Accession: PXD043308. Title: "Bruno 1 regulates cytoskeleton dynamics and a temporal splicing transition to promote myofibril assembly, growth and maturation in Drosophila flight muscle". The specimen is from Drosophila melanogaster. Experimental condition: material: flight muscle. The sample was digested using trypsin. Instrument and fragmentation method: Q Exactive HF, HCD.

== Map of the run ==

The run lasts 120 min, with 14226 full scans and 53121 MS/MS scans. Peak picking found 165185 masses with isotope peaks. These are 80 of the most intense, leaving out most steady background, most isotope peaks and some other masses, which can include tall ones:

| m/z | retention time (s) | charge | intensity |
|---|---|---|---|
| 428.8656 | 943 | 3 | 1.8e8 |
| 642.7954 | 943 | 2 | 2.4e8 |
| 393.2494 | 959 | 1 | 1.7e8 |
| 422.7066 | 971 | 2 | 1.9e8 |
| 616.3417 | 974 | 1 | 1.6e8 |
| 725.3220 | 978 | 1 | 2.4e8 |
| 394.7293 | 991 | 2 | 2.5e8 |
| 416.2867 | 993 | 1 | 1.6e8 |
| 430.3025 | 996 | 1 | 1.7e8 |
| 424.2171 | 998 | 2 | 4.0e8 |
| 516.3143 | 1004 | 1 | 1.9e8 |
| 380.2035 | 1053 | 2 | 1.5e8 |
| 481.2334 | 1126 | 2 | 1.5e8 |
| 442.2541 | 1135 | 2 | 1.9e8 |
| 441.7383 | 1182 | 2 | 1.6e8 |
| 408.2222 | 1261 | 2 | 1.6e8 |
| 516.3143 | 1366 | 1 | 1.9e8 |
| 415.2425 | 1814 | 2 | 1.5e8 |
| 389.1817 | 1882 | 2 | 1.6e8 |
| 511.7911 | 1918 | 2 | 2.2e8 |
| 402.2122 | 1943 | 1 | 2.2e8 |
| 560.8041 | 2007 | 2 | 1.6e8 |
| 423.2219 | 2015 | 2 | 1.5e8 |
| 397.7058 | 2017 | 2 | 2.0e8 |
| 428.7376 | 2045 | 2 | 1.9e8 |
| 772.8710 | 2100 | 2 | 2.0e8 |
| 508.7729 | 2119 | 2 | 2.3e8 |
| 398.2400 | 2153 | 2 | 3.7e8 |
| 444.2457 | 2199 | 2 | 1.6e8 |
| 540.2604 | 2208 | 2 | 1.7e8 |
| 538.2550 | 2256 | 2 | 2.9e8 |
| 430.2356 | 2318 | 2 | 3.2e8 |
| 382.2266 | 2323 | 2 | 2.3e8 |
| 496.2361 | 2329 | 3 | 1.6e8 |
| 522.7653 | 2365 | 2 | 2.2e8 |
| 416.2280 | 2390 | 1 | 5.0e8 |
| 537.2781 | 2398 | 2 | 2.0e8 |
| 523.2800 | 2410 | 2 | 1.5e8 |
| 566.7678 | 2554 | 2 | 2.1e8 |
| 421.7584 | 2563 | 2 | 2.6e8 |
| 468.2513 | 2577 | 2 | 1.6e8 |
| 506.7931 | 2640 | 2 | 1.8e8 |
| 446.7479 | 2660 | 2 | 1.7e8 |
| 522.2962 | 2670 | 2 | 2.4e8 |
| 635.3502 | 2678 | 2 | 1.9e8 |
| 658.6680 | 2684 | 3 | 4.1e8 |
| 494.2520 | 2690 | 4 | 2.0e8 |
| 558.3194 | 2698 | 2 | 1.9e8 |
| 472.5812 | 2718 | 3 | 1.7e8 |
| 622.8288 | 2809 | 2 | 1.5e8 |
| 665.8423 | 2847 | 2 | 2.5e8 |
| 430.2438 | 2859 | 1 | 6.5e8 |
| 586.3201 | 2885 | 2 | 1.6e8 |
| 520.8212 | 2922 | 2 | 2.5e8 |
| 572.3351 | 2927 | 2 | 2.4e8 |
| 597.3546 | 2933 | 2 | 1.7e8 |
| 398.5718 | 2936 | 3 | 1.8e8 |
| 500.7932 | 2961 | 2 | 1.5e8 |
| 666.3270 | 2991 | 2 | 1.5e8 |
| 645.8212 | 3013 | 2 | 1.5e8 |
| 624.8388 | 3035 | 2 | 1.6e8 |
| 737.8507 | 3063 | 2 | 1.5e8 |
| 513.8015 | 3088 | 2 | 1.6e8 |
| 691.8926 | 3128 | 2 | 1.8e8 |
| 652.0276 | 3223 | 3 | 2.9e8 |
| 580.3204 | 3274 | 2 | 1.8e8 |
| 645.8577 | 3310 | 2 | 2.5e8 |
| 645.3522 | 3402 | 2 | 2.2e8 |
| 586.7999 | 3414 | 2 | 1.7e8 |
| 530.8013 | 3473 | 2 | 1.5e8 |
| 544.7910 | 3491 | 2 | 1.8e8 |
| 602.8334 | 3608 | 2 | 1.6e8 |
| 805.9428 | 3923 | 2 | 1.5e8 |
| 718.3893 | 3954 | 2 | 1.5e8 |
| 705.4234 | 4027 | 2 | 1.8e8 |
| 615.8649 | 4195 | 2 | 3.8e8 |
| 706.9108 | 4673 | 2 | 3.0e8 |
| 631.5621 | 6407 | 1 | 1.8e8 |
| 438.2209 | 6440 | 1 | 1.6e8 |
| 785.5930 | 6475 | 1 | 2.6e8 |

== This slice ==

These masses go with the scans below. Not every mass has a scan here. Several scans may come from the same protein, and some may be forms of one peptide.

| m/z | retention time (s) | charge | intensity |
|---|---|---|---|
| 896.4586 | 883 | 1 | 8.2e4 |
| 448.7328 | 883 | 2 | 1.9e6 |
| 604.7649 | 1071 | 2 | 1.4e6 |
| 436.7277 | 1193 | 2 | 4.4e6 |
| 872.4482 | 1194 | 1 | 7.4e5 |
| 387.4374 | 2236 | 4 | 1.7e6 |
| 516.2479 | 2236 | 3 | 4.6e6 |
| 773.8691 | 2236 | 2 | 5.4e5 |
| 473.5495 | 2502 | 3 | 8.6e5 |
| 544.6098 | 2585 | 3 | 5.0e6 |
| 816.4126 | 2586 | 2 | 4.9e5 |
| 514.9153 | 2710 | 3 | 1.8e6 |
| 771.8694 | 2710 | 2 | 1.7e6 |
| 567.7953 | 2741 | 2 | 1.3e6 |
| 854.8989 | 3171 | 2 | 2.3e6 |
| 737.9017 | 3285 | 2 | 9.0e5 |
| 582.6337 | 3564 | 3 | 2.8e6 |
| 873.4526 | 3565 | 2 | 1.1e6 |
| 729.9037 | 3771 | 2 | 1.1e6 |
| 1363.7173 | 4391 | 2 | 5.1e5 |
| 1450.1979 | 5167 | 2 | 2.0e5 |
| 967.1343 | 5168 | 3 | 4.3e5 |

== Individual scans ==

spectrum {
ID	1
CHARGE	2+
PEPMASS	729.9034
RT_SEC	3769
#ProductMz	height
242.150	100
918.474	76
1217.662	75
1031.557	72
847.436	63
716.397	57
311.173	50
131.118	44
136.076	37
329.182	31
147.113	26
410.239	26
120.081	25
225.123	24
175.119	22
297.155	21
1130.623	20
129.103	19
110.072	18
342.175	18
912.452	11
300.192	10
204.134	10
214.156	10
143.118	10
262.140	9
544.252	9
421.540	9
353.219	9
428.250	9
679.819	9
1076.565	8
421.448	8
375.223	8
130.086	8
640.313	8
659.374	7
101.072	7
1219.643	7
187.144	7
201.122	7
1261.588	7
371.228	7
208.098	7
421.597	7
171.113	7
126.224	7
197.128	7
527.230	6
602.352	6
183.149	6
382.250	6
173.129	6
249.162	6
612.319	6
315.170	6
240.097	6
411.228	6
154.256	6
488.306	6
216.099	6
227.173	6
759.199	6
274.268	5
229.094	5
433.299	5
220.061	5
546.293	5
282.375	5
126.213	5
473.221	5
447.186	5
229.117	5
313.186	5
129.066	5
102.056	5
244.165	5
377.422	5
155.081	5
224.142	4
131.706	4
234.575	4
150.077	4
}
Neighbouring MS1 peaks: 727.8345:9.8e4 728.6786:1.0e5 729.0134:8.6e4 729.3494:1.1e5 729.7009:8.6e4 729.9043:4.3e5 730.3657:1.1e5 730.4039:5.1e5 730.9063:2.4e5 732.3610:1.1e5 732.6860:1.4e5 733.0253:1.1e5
Shortlist:
  IQSVLAMGGNLIDK, 0.99
Annotated peaks: 147.11 y(1), 262.14 y(2), 375.22 y(3), 488.31 y(4), 602.35 y(5), 659.37 y(6), 716.40 y(7), 847.44 y(8), 918.47 y(9), 1031.56 y(10), 1130.62 y(11), 1217.66 y(12), 242.15 b(2), 329.18 b(3), 428.25 b(4), 129.10 y(1)-H2O, 130.09 y(1)-NH3, 224.14 b(2)-H2O, 225.12 b(2)-NH3, 311.17 b(3)-H2O, 410.24 b(4)-H2O, 411.23 b(4)-NH3, 214.16 a(2), 201.12 int. ID-CO, 216.10 int. QS, 227.17 int. LI, 229.09 int. GGN, 229.12 int. ID, 300.19 int. SVL, 342.18 int. GGNL, 371.23 int. SVLA, 101.07 immonium Q

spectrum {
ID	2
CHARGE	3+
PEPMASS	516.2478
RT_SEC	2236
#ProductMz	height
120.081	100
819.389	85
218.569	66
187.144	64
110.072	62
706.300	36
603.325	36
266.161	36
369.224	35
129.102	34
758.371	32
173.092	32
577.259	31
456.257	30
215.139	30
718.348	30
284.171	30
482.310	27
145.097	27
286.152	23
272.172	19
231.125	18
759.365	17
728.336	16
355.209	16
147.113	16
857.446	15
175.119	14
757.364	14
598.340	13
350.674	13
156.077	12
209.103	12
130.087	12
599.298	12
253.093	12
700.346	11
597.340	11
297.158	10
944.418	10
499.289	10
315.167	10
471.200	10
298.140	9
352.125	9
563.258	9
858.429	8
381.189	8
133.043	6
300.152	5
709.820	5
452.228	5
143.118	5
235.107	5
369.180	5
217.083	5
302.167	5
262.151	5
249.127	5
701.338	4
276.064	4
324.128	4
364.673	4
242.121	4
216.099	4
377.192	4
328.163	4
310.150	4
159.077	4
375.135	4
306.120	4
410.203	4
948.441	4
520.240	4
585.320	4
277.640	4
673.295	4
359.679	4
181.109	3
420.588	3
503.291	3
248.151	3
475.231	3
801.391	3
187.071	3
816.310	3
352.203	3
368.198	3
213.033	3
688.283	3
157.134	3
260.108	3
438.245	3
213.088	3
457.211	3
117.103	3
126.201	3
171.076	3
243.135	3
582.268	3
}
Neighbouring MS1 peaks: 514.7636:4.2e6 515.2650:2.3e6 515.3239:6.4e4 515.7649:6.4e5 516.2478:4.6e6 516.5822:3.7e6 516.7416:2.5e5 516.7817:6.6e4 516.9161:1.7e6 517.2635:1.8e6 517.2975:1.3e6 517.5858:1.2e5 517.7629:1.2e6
Shortlist:
  KHDAFETDFTAHK, 0.99
Annotated peaks: 147.11 y(1), 284.17 y(2), 355.21 y(3), 456.26 y(4), 603.33 y(5), 302.17 y(5)^2+, 718.35 y(6), 359.68 y(6)^2+, 819.39 y(7), 410.20 y(7)^2+, 948.44 y(8), 709.82 y(12)^2+, 266.16 b(2), 381.19 b(3), 452.23 b(4), 599.30 b(5), 300.15 b(5)^2+, 728.34 b(6), 364.67 b(6)^2+, 944.42 b(8), 129.10 y(1)-H2O, 130.09 y(1)-NH3, 438.25 y(4)-H2O, 585.32 y(5)-H2O, 700.35 y(6)-H2O, 350.67 y(6)-H2O^2+, 801.39 y(7)-H2O, 248.15 b(2)-H2O, 582.27 b(5)-NH3, 159.08 int. DA-CO, 181.11 int. AH-CO, 187.07 int. DA, 209.10 int. AH, 217.08 int. TD, 253.09 int. HD, 310.15 int. TAH, 324.13 int. HDA, 471.20 int. HDAF, 110.07 immonium H, 120.08 immonium F
Likely interfering peptide: TAVC(cam)DIPPR (2+), giving 173.09 b(2), 175.12 y(1), 272.17 y(2), 369.22 y(3), 482.31 y(4), 597.34 y(5), 757.36 y(6)

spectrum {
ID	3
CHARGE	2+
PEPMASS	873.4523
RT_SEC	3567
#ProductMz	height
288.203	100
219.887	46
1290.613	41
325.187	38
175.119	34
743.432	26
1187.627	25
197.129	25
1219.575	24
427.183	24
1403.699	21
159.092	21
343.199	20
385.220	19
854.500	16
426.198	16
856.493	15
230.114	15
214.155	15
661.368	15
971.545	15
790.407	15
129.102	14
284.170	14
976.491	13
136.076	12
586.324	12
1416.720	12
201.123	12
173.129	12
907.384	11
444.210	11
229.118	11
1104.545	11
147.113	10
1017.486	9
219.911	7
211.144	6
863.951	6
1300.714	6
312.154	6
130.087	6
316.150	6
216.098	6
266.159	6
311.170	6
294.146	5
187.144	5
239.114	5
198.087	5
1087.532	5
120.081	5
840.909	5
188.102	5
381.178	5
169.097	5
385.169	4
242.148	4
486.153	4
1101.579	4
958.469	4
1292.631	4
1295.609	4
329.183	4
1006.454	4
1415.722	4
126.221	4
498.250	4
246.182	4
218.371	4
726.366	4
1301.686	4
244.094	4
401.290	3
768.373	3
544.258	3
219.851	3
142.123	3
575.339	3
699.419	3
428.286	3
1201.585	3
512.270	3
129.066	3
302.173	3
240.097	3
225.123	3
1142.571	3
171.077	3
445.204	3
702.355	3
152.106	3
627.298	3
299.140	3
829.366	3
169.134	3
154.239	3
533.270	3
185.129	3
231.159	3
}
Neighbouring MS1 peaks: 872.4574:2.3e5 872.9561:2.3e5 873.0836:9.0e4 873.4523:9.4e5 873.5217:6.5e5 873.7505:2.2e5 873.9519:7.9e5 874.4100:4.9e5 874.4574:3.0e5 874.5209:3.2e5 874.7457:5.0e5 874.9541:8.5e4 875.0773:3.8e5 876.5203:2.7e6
Shortlist:
  LTQIADQWEYLTHK, 0.90
Annotated peaks: 147.11 y(1), 284.17 y(2), 385.22 y(3), 661.37 y(5), 790.41 y(6), 976.49 y(7), 1104.55 y(8), 1219.58 y(9), 1290.61 y(10), 1403.70 y(11), 702.36 y(11)^2+, 343.20 b(3), 129.10 y(1)-H2O, 130.09 y(1)-NH3, 1087.53 y(8)-NH3, 197.13 b(2)-H2O, 325.19 b(3)-H2O, 187.14 a(2), 136.08 immonium Y, 159.09 immonium W

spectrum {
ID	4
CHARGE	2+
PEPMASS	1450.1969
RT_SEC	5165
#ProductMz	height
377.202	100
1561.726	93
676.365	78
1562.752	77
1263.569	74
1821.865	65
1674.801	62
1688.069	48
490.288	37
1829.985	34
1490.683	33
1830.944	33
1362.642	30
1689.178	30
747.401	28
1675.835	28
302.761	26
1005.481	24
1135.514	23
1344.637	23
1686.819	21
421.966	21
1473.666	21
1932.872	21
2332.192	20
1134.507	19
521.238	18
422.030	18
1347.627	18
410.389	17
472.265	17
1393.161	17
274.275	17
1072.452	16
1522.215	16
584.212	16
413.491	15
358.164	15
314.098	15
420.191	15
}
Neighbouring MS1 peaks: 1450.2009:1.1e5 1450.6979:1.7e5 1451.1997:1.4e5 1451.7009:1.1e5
Shortlist:
  LDESLTYQQFLAQVEEEEAWITEK, 0.99
Annotated peaks: 377.20 y(3), 490.29 y(4), 676.37 y(5), 747.40 y(6), 1005.48 y(8), 1263.57 y(10), 1362.64 y(11), 1490.68 y(12), 1561.73 y(13), 1674.80 y(14), 1821.87 y(15), 358.16 b(3), 1344.64 y(11)-H2O, 1473.67 y(12)-NH3

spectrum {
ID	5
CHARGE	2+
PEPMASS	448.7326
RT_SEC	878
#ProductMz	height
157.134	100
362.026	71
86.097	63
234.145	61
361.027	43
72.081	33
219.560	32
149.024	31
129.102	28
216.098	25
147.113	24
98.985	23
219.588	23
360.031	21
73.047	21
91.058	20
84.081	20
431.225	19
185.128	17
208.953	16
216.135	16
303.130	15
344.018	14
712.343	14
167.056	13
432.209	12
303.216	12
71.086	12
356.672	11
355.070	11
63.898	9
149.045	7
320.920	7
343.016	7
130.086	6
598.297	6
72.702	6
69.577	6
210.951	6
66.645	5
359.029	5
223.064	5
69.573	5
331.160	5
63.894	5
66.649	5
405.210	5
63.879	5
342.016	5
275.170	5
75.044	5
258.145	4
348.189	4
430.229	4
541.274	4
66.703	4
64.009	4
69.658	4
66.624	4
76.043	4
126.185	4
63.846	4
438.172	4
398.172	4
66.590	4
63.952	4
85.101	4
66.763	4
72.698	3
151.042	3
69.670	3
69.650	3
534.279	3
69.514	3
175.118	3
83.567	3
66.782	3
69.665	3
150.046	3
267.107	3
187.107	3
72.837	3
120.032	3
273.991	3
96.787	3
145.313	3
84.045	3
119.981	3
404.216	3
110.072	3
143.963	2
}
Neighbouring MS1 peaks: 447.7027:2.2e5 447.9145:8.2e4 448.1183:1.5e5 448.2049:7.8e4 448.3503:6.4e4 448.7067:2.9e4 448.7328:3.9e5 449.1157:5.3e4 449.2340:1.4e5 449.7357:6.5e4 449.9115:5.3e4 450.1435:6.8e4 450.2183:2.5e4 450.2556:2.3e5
Shortlist:
  AINGHEQK, 0.99
Annotated peaks: 147.11 y(1), 275.17 y(2), 404.22 y(3), 541.27 y(4), 598.30 y(5), 712.34 y(6), 356.67 y(6)^2+, 185.13 b(2), 129.10 y(1)-H2O, 130.09 y(1)-NH3, 258.15 y(2)-NH3, 157.13 a(2), 438.17 int. NGHE, 84.05 immonium E-H2O, 84.08 immonium K-NH3, 86.10 immonium L/I, 110.07 immonium H

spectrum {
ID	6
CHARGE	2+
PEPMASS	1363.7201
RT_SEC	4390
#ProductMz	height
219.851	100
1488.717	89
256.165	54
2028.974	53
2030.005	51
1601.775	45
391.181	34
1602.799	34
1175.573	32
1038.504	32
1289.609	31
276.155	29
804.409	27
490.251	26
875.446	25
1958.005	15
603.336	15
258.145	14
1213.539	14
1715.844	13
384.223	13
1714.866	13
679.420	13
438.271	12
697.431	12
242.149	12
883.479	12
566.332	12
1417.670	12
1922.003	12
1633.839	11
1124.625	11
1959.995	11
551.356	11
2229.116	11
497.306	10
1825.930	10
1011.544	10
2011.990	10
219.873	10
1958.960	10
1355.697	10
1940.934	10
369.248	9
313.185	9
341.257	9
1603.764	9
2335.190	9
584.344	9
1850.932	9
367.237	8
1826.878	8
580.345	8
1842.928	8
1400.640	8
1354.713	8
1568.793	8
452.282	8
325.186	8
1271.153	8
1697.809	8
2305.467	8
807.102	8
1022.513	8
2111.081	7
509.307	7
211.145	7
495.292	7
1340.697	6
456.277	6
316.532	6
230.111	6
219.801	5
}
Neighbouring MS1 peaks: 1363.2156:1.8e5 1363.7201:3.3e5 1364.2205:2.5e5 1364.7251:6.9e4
Shortlist:
  IAALQTVADQLIAQNHYASNLVDEK picked at isotope +1, 0.99
Annotated peaks: 276.16 y(2), 391.18 y(3), 490.25 y(4), 603.34 y(5), 804.41 y(7), 875.45 y(8), 1038.50 y(9), 1175.57 y(10), 1289.61 y(11), 1417.67 y(12), 1488.72 y(13), 1601.78 y(14), 1714.87 y(15), 1842.93 y(16), 2028.97 y(18), 2229.12 y(20), 1271.15 y(23)^2+, 256.17 b(3), 369.25 b(4), 497.31 b(5), 697.43 b(7), 883.48 b(9), 1011.54 b(10), 1124.63 b(11), 1922.00 b(18), 258.15 y(2)-H2O, 1400.64 y(12)-NH3, 1825.93 y(16)-NH3, 1940.93 y(17)-NH3, 2011.99 y(18)-NH3, 580.35 b(6)-H2O, 679.42 b(7)-H2O, 341.26 a(4), 1354.71 precursor-NH3^2+, 230.11 int. QT, 242.15 int. LQ, 313.19 int. ALQ, 384.22 int. AALQ

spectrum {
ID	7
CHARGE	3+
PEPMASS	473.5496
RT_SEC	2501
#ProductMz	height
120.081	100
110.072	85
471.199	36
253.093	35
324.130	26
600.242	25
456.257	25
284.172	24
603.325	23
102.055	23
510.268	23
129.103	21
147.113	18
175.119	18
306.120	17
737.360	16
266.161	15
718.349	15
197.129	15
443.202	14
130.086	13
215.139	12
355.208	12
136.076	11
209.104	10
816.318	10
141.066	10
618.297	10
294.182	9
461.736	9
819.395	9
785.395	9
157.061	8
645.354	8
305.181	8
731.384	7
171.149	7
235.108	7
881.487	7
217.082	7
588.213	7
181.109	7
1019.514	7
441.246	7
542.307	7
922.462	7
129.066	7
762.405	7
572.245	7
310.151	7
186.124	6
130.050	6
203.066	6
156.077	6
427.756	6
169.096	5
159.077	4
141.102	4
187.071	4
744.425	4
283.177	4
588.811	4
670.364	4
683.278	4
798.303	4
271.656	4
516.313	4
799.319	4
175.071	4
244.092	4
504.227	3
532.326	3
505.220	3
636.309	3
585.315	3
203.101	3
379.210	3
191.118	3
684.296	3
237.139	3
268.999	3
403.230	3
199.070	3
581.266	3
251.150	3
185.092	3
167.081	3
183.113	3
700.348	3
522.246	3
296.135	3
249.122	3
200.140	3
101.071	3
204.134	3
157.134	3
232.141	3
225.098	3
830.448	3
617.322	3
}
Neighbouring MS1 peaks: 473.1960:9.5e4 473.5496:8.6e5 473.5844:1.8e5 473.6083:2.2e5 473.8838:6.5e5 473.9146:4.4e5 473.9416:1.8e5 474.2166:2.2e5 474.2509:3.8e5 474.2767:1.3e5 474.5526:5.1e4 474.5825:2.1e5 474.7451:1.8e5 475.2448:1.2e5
Against scan 2, this peptide measures about 128.09 Da lighter. Shared peaks include scan 2's y(1), y(2), y(3), y(4), y(5), y(6) and y(7). Moved by the same mass: that scan's b(3) to 253.09 (b(2) here), b(4) to 324.13 (b(3) here), b(5) to 471.20 (b(4) here), b(6) to 600.24 (b(5) here), b(8) to 816.32 (b(7) here).
Shortlist:
  HDAFETDFTAHK, 0.99
Annotated peaks: 147.11 y(1), 284.17 y(2), 355.21 y(3), 456.26 y(4), 603.33 y(5), 718.35 y(6), 819.40 y(7), 253.09 b(2), 324.13 b(3), 471.20 b(4), 600.24 b(5), 816.32 b(7), 129.10 y(1)-H2O, 130.09 y(1)-NH3, 266.16 y(2)-H2O, 585.32 y(5)-H2O, 700.35 y(6)-H2O, 306.12 b(3)-H2O, 683.28 b(6)-H2O, 798.30 b(7)-H2O, 225.10 a(2), 296.14 a(3), 443.20 a(4), 572.25 a(5), 159.08 int. DA-CO, 181.11 int. AH-CO, 187.07 int. DA, 199.07 int. TD-H2O, 209.10 int. AH, 217.08 int. TD, 249.12 int. FT, 310.15 int. TAH, 102.06 immonium E, 110.07 immonium H, 120.08 immonium F

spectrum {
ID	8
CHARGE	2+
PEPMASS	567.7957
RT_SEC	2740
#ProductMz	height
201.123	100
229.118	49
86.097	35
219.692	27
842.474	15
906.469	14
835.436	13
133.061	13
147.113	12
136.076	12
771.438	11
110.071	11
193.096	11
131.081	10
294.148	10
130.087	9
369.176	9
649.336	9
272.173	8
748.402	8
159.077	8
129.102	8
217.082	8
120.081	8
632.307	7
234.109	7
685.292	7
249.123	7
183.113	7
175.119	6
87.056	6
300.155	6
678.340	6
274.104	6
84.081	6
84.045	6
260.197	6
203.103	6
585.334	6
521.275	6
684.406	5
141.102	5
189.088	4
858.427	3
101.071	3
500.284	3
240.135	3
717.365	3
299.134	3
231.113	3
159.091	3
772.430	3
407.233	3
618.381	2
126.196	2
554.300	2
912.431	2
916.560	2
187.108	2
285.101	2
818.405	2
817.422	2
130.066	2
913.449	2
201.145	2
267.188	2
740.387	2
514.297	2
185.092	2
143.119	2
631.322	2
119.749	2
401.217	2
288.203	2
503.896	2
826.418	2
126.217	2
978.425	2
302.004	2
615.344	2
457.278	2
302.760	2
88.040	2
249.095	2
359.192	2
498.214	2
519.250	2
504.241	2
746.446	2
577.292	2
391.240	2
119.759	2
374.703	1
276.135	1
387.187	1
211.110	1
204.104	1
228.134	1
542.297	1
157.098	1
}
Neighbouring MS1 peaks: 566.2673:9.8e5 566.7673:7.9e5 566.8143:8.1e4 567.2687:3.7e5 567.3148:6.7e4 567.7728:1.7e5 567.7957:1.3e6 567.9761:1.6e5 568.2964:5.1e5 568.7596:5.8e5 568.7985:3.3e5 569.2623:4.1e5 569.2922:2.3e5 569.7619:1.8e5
Shortlist:
  DLASVQNLM(ox)K, 0.99
Annotated peaks: 147.11 y(1), 294.15 y(2), 407.23 y(3), 521.28 y(4), 649.34 y(5), 748.40 y(6), 374.70 y(6)^2+, 835.44 y(7), 906.47 y(8), 229.12 b(2), 300.16 b(3), 387.19 b(4), 129.10 y(1)-H2O, 130.09 y(1)-NH3, 276.14 y(2)-H2O, 457.28 y(4)-CH4SO, 585.33 y(5)-CH4SO, 632.31 y(5)-NH3, 684.41 y(6)-CH4SO, 771.44 y(7)-CH4SO, 817.42 y(7)-H2O, 818.41 y(7)-NH3, 842.47 y(8)-CH4SO, 211.11 b(2)-H2O, 369.18 b(4)-H2O, 88.04 a(1), 201.12 a(2), 359.19 a(4), 131.08 int. AS-CO, 159.08 int. AS, 187.11 int. SV, 228.13 int. VQ, 84.05 immonium Q-NH3, 84.08 immonium K-NH3, 86.10 immonium L/I, 87.06 immonium N, 101.07 immonium Q
Likely interfering peptide: EFDGATLEPR (2+), giving 175.12 y(1), 272.17 y(2), 401.22 y(3), 514.30 y(4), 615.34 y(5), 858.43 y(8)

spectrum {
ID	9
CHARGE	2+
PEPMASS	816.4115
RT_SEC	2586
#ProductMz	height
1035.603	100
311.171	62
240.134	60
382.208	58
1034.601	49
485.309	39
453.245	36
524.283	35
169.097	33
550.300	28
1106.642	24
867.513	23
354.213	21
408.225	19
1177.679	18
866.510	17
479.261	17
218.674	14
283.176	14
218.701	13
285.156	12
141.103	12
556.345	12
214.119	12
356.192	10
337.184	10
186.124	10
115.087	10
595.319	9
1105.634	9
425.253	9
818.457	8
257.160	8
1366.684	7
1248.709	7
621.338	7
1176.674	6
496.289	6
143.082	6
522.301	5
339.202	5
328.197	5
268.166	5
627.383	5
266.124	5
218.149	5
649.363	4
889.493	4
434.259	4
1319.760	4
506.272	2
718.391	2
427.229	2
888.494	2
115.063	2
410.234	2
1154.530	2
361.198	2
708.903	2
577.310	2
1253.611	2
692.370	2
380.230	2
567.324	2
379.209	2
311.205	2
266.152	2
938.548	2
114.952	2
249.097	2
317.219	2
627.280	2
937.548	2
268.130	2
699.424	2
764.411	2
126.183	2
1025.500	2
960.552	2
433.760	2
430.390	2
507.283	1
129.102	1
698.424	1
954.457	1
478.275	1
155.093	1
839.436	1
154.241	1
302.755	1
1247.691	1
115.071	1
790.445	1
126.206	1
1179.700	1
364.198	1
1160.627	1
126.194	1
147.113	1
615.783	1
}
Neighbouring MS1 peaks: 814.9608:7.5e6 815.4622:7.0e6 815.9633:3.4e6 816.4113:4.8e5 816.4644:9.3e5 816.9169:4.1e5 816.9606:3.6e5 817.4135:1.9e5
Shortlist:
  HQLVEADIVAHEDR, 0.90
Annotated peaks: 627.28 y(5), 839.44 y(7), 954.46 y(8), 1025.50 y(9), 1154.53 y(10), 1253.61 y(11), 1366.68 y(12), 266.12 b(2), 379.21 b(3), 478.28 b(4), 249.10 b(2)-NH3, 361.20 b(3)-H2O

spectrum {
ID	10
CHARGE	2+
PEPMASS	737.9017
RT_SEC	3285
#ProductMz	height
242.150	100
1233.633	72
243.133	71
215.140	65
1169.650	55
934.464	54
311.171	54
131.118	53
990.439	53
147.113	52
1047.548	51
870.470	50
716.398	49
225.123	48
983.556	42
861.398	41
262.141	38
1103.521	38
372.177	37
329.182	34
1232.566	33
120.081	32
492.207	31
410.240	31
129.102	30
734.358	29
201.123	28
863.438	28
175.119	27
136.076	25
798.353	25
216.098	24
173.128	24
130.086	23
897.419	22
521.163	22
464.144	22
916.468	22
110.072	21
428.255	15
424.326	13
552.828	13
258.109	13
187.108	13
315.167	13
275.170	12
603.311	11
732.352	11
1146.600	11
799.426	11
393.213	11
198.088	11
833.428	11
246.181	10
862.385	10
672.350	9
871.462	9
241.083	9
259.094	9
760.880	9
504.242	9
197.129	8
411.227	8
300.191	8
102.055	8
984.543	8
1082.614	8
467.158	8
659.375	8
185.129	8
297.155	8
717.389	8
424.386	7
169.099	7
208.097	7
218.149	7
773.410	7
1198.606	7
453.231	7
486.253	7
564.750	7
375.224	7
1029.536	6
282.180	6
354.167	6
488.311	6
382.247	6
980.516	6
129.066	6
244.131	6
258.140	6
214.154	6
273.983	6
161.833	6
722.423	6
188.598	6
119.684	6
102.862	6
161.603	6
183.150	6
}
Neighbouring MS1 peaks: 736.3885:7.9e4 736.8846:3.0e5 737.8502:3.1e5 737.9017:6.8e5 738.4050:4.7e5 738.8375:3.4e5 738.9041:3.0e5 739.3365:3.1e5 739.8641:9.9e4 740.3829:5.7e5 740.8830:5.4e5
Compared with scan 1, the neutral mass is about 16.00 Da heavier. Recurring here: scan 1's b(3), b(4), y(1), y(2), y(3), y(4), y(6) and y(7). Moved by the same mass: scan 1's y(8) to 863.44, y(9) to 934.46, y(10) to 1047.55, y(11) to 1146.60, y(12) to 1233.63.
Shortlist:
  IQSVLAM(ox)GGNLIDK, 0.99
Annotated peaks: 147.11 y(1), 262.14 y(2), 375.22 y(3), 488.31 y(4), 659.38 y(6), 716.40 y(7), 863.44 y(8), 934.46 y(9), 1047.55 y(10), 1146.60 y(11), 1233.63 y(12), 242.15 b(2), 329.18 b(3), 428.26 b(4), 129.10 y(1)-H2O, 130.09 y(1)-NH3, 244.13 y(2)-H2O, 870.47 y(9)-CH4SO, 916.47 y(9)-H2O, 983.56 y(10)-CH4SO, 1029.54 y(10)-H2O, 1169.65 y(12)-CH4SO, 672.35 y(13)-H2O^2+, 225.12 b(2)-NH3, 311.17 b(3)-H2O, 410.24 b(4)-H2O, 411.23 b(4)-NH3, 214.15 a(2), 282.18 int. SVL-H2O, 297.16 int. QSV-H2O, 300.19 int. SVL, 315.17 int. QSV
Likely interfering peptide: IEELEEEVEAER (2+), giving 175.12 y(1), 243.13 b(2), 372.18 b(3), 504.24 y(4), 603.31 y(5), 732.35 y(6), 861.40 y(7), 990.44 y(8), 1103.52 y(9), 1232.57 y(10)

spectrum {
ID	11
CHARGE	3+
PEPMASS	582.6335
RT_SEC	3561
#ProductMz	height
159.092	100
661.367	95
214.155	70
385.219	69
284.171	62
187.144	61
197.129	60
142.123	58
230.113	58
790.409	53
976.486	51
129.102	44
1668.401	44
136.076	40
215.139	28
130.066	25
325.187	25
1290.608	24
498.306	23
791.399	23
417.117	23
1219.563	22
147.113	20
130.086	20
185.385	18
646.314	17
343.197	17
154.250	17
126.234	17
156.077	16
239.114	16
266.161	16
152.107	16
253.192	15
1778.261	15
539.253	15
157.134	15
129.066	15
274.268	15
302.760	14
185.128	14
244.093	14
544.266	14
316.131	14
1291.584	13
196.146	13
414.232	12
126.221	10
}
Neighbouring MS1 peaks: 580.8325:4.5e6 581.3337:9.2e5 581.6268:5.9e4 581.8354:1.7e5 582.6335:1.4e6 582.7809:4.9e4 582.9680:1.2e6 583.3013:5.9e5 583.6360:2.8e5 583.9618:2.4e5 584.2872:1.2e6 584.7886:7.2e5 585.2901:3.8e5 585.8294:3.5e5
The same neutral mass as scan 3, at another charge and at about the same time. Shared peaks include that scan's y(1), y(2), y(3), y(5), y(6), y(7), y(9) and y(10).
Shortlist:
  LTQIADQWEYLTHK, 0.99
Annotated peaks: 147.11 y(1), 284.17 y(2), 385.22 y(3), 498.31 y(4), 661.37 y(5), 790.41 y(6), 976.49 y(7), 1219.56 y(9), 1290.61 y(10), 215.14 b(2), 343.20 b(3), 129.10 y(1)-H2O, 130.09 y(1)-NH3, 266.16 y(2)-H2O, 544.27 y(8)-NH3^2+, 197.13 b(2)-H2O, 325.19 b(3)-H2O, 187.14 a(2), 157.13 int. IA-CO, 185.13 int. IA, 230.11 int. TQ, 239.11 int. TH, 244.09 int. DQ, 414.23 int. TQIA, 136.08 immonium Y, 159.09 immonium W

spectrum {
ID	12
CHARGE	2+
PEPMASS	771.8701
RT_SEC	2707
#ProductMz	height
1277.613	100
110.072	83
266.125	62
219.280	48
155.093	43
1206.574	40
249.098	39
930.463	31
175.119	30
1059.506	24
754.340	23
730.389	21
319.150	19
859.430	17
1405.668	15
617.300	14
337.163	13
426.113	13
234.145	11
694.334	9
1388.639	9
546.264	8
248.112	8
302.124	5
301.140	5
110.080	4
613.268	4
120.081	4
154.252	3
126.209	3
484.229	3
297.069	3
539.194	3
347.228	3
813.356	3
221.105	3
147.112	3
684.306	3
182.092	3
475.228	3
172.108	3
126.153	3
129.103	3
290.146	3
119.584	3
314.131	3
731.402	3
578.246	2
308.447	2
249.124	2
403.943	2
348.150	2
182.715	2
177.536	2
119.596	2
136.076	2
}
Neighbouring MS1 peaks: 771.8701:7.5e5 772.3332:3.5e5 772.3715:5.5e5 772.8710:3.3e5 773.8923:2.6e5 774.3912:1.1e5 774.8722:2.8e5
Shortlist:
  HQAFEAELAANADR, 0.99
Annotated peaks: 175.12 y(1), 290.15 y(2), 475.23 y(4), 546.26 y(5), 617.30 y(6), 730.39 y(7), 859.43 y(8), 930.46 y(9), 1059.51 y(10), 1206.57 y(11), 1277.61 y(12), 1405.67 y(13), 266.13 b(2), 337.16 b(3), 484.23 b(4), 613.27 b(5), 684.31 b(6), 813.36 b(7), 1388.64 y(13)-NH3, 694.33 y(13)-H2O^2+, 248.11 b(2)-H2O, 249.10 b(2)-NH3, 319.15 b(3)-H2O, 110.07 immonium H, 120.08 immonium F

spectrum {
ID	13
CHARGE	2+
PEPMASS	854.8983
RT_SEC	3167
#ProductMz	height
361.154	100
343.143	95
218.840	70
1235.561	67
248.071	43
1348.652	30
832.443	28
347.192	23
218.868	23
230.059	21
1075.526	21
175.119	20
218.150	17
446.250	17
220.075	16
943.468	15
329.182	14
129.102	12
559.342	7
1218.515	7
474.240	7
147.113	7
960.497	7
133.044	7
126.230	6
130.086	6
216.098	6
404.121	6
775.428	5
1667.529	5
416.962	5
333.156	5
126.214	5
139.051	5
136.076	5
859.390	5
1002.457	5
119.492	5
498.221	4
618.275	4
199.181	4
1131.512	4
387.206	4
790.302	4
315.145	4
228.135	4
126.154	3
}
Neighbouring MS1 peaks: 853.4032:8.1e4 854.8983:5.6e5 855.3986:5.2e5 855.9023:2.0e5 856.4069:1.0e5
Shortlist:
  C(cam)SLIC(cam)DQGSELVEAK, 0.99
Annotated peaks: 147.11 y(1), 218.15 y(2), 347.19 y(3), 559.34 y(5), 775.43 y(7), 832.44 y(8), 960.50 y(9), 1075.53 y(10), 1235.56 y(11), 618.28 y(11)^2+, 1348.65 y(12), 248.07 b(2), 361.15 b(3), 474.24 b(4), 129.10 y(1)-H2O, 130.09 y(1)-NH3, 329.18 y(3)-H2O, 943.47 y(9)-NH3, 1218.52 y(11)-NH3, 230.06 b(2)-H2O, 343.14 b(3)-H2O, 133.04 a(1), 220.08 a(2), 333.16 a(3), 387.21 int. LIC(cam), 404.12 int. C(cam)DQ

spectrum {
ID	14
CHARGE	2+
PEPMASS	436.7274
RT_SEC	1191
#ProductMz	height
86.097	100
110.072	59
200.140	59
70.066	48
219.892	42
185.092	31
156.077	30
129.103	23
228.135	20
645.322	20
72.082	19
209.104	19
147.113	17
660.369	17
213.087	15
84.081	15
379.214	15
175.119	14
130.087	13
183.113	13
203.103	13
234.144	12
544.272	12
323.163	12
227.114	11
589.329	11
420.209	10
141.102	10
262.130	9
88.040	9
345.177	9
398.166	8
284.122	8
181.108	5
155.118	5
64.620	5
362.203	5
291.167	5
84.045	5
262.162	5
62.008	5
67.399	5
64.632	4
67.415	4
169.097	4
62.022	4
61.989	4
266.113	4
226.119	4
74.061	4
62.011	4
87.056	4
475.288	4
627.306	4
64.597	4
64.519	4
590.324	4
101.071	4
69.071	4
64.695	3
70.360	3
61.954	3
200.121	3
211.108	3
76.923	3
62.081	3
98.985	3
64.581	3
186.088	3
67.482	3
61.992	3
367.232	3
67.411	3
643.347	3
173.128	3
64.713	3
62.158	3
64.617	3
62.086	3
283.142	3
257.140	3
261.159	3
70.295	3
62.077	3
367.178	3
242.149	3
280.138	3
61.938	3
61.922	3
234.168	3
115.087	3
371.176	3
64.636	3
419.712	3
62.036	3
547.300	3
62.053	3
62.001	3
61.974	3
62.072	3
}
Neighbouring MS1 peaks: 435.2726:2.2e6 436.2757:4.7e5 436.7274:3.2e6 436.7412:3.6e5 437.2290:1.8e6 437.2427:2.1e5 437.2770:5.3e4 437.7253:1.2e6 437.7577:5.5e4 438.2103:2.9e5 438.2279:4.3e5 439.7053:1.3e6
Shortlist:
  DPANIQSK, 0.99
Annotated peaks: 147.11 y(1), 234.14 y(2), 362.20 y(3), 475.29 y(4), 589.33 y(5), 660.37 y(6), 379.21 y(7)^2+, 213.09 b(2), 284.12 b(3), 398.17 b(4), 129.10 y(1)-H2O, 130.09 y(1)-NH3, 345.18 y(3)-NH3, 643.35 y(6)-NH3, 266.11 b(3)-H2O, 88.04 a(1), 185.09 a(2), 283.14 int. PAN, 70.07 immonium P, 84.05 immonium Q-NH3, 84.08 immonium K-NH3, 86.10 immonium L/I, 87.06 immonium N, 101.07 immonium Q

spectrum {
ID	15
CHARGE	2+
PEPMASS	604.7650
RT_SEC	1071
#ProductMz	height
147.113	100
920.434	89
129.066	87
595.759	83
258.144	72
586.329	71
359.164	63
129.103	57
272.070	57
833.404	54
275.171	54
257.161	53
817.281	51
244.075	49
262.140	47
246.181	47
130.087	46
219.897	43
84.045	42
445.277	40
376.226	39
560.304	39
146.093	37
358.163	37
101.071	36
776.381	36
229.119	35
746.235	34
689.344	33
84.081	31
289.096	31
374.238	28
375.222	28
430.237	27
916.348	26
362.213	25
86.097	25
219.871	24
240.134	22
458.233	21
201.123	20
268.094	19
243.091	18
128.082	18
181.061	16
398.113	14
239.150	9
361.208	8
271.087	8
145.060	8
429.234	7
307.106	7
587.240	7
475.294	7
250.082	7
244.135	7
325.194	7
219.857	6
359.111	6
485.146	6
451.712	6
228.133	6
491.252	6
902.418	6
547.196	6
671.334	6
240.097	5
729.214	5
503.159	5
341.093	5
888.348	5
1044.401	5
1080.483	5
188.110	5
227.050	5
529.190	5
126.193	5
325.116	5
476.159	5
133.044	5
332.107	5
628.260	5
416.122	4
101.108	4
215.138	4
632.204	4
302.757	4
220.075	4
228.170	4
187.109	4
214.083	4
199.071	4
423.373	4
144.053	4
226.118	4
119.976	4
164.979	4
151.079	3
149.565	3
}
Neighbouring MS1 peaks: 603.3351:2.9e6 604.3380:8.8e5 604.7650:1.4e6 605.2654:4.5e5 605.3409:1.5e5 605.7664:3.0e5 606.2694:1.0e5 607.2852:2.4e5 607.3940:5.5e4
Shortlist:
  QC(cam)SGSEDAVQK, 0.99
Annotated peaks: 147.11 y(1), 275.17 y(2), 374.24 y(3), 445.28 y(4), 560.30 y(5), 689.34 y(6), 776.38 y(7), 833.40 y(8), 920.43 y(9), 289.10 b(2), 129.10 y(1)-H2O, 130.09 y(1)-NH3, 257.16 y(2)-H2O, 258.14 y(2)-NH3, 671.33 y(6)-H2O, 902.42 y(9)-H2O, 451.71 y(9)-H2O^2+, 271.09 b(2)-H2O, 272.07 b(2)-NH3, 416.12 b(4)-NH3, 503.16 b(5)-NH3, 632.20 b(6)-NH3, 746.24 b(7)-H2O, 817.28 b(8)-H2O, 916.35 b(9)-H2O, 1044.40 b(10)-H2O, 101.07 a(1), 595.76 precursor-H2O^2+, 145.06 int. SG, 228.13 int. VQ, 332.11 int. SED, 84.05 immonium E-H2O, 84.08 immonium K-NH3, 101.11 immonium K, 133.04 immonium C(cam)

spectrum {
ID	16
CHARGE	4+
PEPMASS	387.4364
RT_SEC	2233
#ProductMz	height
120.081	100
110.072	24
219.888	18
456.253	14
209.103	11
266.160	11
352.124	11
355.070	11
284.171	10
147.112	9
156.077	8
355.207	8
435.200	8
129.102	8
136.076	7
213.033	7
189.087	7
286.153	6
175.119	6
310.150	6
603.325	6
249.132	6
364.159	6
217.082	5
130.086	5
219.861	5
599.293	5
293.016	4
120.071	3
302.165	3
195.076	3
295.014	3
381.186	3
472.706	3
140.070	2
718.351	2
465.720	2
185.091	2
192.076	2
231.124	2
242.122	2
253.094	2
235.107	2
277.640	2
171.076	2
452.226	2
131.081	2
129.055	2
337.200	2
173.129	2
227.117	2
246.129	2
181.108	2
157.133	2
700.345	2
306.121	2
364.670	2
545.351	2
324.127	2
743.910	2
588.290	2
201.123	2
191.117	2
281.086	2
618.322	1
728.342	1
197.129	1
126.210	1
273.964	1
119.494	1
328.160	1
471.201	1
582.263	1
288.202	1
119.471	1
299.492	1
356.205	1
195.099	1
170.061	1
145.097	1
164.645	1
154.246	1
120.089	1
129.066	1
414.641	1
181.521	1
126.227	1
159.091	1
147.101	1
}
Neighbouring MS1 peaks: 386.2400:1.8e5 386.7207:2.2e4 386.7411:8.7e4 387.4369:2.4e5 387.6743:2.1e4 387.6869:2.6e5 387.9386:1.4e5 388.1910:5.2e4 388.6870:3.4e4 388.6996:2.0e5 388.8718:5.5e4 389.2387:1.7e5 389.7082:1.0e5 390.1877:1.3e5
The same neutral mass as scan 2, in a different charge state and at about the same time. Recurring here: that scan's b(6)^2+, y(1), y(2), y(3), y(4), y(5), y(5)^2+ and y(6).
Shortlist:
  KHDAFETDFTAHK, 0.99
Annotated peaks: 147.11 y(1), 284.17 y(2), 355.21 y(3), 456.25 y(4), 603.33 y(5), 302.17 y(5)^2+, 718.35 y(6), 266.16 b(2), 381.19 b(3), 452.23 b(4), 599.29 b(5), 728.34 b(6), 364.67 b(6)^2+, 472.71 b(8)^2+, 129.10 y(1)-H2O, 130.09 y(1)-NH3, 337.20 y(3)-H2O, 700.35 y(6)-H2O, 465.72 y(8)-H2O^2+, 249.13 b(2)-NH3, 364.16 b(3)-NH3, 435.20 b(4)-NH3, 582.26 b(5)-NH3, 181.11 int. AH-CO, 189.09 int. TD-CO, 209.10 int. AH, 217.08 int. TD, 253.09 int. HD, 310.15 int. TAH, 324.13 int. HDA, 471.20 int. HDAF, 110.07 immonium H, 120.08 immonium F

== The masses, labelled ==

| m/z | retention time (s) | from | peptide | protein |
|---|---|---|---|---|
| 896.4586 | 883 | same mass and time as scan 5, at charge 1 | AINGHEQK | alpha-Spec |
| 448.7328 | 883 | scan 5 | AINGHEQK | alpha-Spec |
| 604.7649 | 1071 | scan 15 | QC(cam)SGSEDAVQK | alpha-Spec |
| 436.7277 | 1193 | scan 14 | DPANIQSK | alpha-Spec |
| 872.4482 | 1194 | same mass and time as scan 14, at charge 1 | DPANIQSK | alpha-Spec |
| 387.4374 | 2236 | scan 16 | KHDAFETDFTAHK | alpha-Spec |
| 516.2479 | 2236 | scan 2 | KHDAFETDFTAHK | alpha-Spec |
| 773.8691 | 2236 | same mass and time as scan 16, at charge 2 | KHDAFETDFTAHK | alpha-Spec |
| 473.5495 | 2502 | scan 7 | HDAFETDFTAHK | alpha-Spec |
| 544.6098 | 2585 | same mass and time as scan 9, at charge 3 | HQLVEADIVAHEDR | alpha-Spec |
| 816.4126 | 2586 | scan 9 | HQLVEADIVAHEDR | alpha-Spec |
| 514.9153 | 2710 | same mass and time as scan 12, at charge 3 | HQAFEAELAANADR | alpha-Spec |
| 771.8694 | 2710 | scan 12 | HQAFEAELAANADR | alpha-Spec |
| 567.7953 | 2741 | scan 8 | DLASVQNLM(ox)K | alpha-Spec |
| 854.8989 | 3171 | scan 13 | C(cam)SLIC(cam)DQGSELVEAK | alpha-Spec |
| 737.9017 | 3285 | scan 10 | IQSVLAM(ox)GGNLIDK | alpha-Spec |
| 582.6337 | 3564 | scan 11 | LTQIADQWEYLTHK | alpha-Spec |
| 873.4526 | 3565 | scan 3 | LTQIADQWEYLTHK | alpha-Spec |
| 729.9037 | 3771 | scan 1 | IQSVLAMGGNLIDK | alpha-Spec |
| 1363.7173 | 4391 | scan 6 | IAALQTVADQLIAQNHYASNLVDEK picked at isotope +1 | alpha-Spec |
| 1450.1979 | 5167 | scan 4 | LDESLTYQQFLAQVEEEEAWITEK | alpha-Spec |
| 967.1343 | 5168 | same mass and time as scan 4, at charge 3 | LDESLTYQQFLAQVEEEEAWITEK | alpha-Spec |

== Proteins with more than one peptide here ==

- Scans 1, 2, 3, 4, 5, 6, 7, 8, 9, 10, 11, 12, 13, 14, 15 and 16: 13 peptides of Spectrin alpha chain (alpha-Spec, P13395). These scans cover residues 1441-1473, 1529-1536, 1540-1567, 1569-1579, 1581-1594, 1637-1646, 1648-1661, 1814-1837, 1859-1871 and 1874-1888 of its 2415 residues.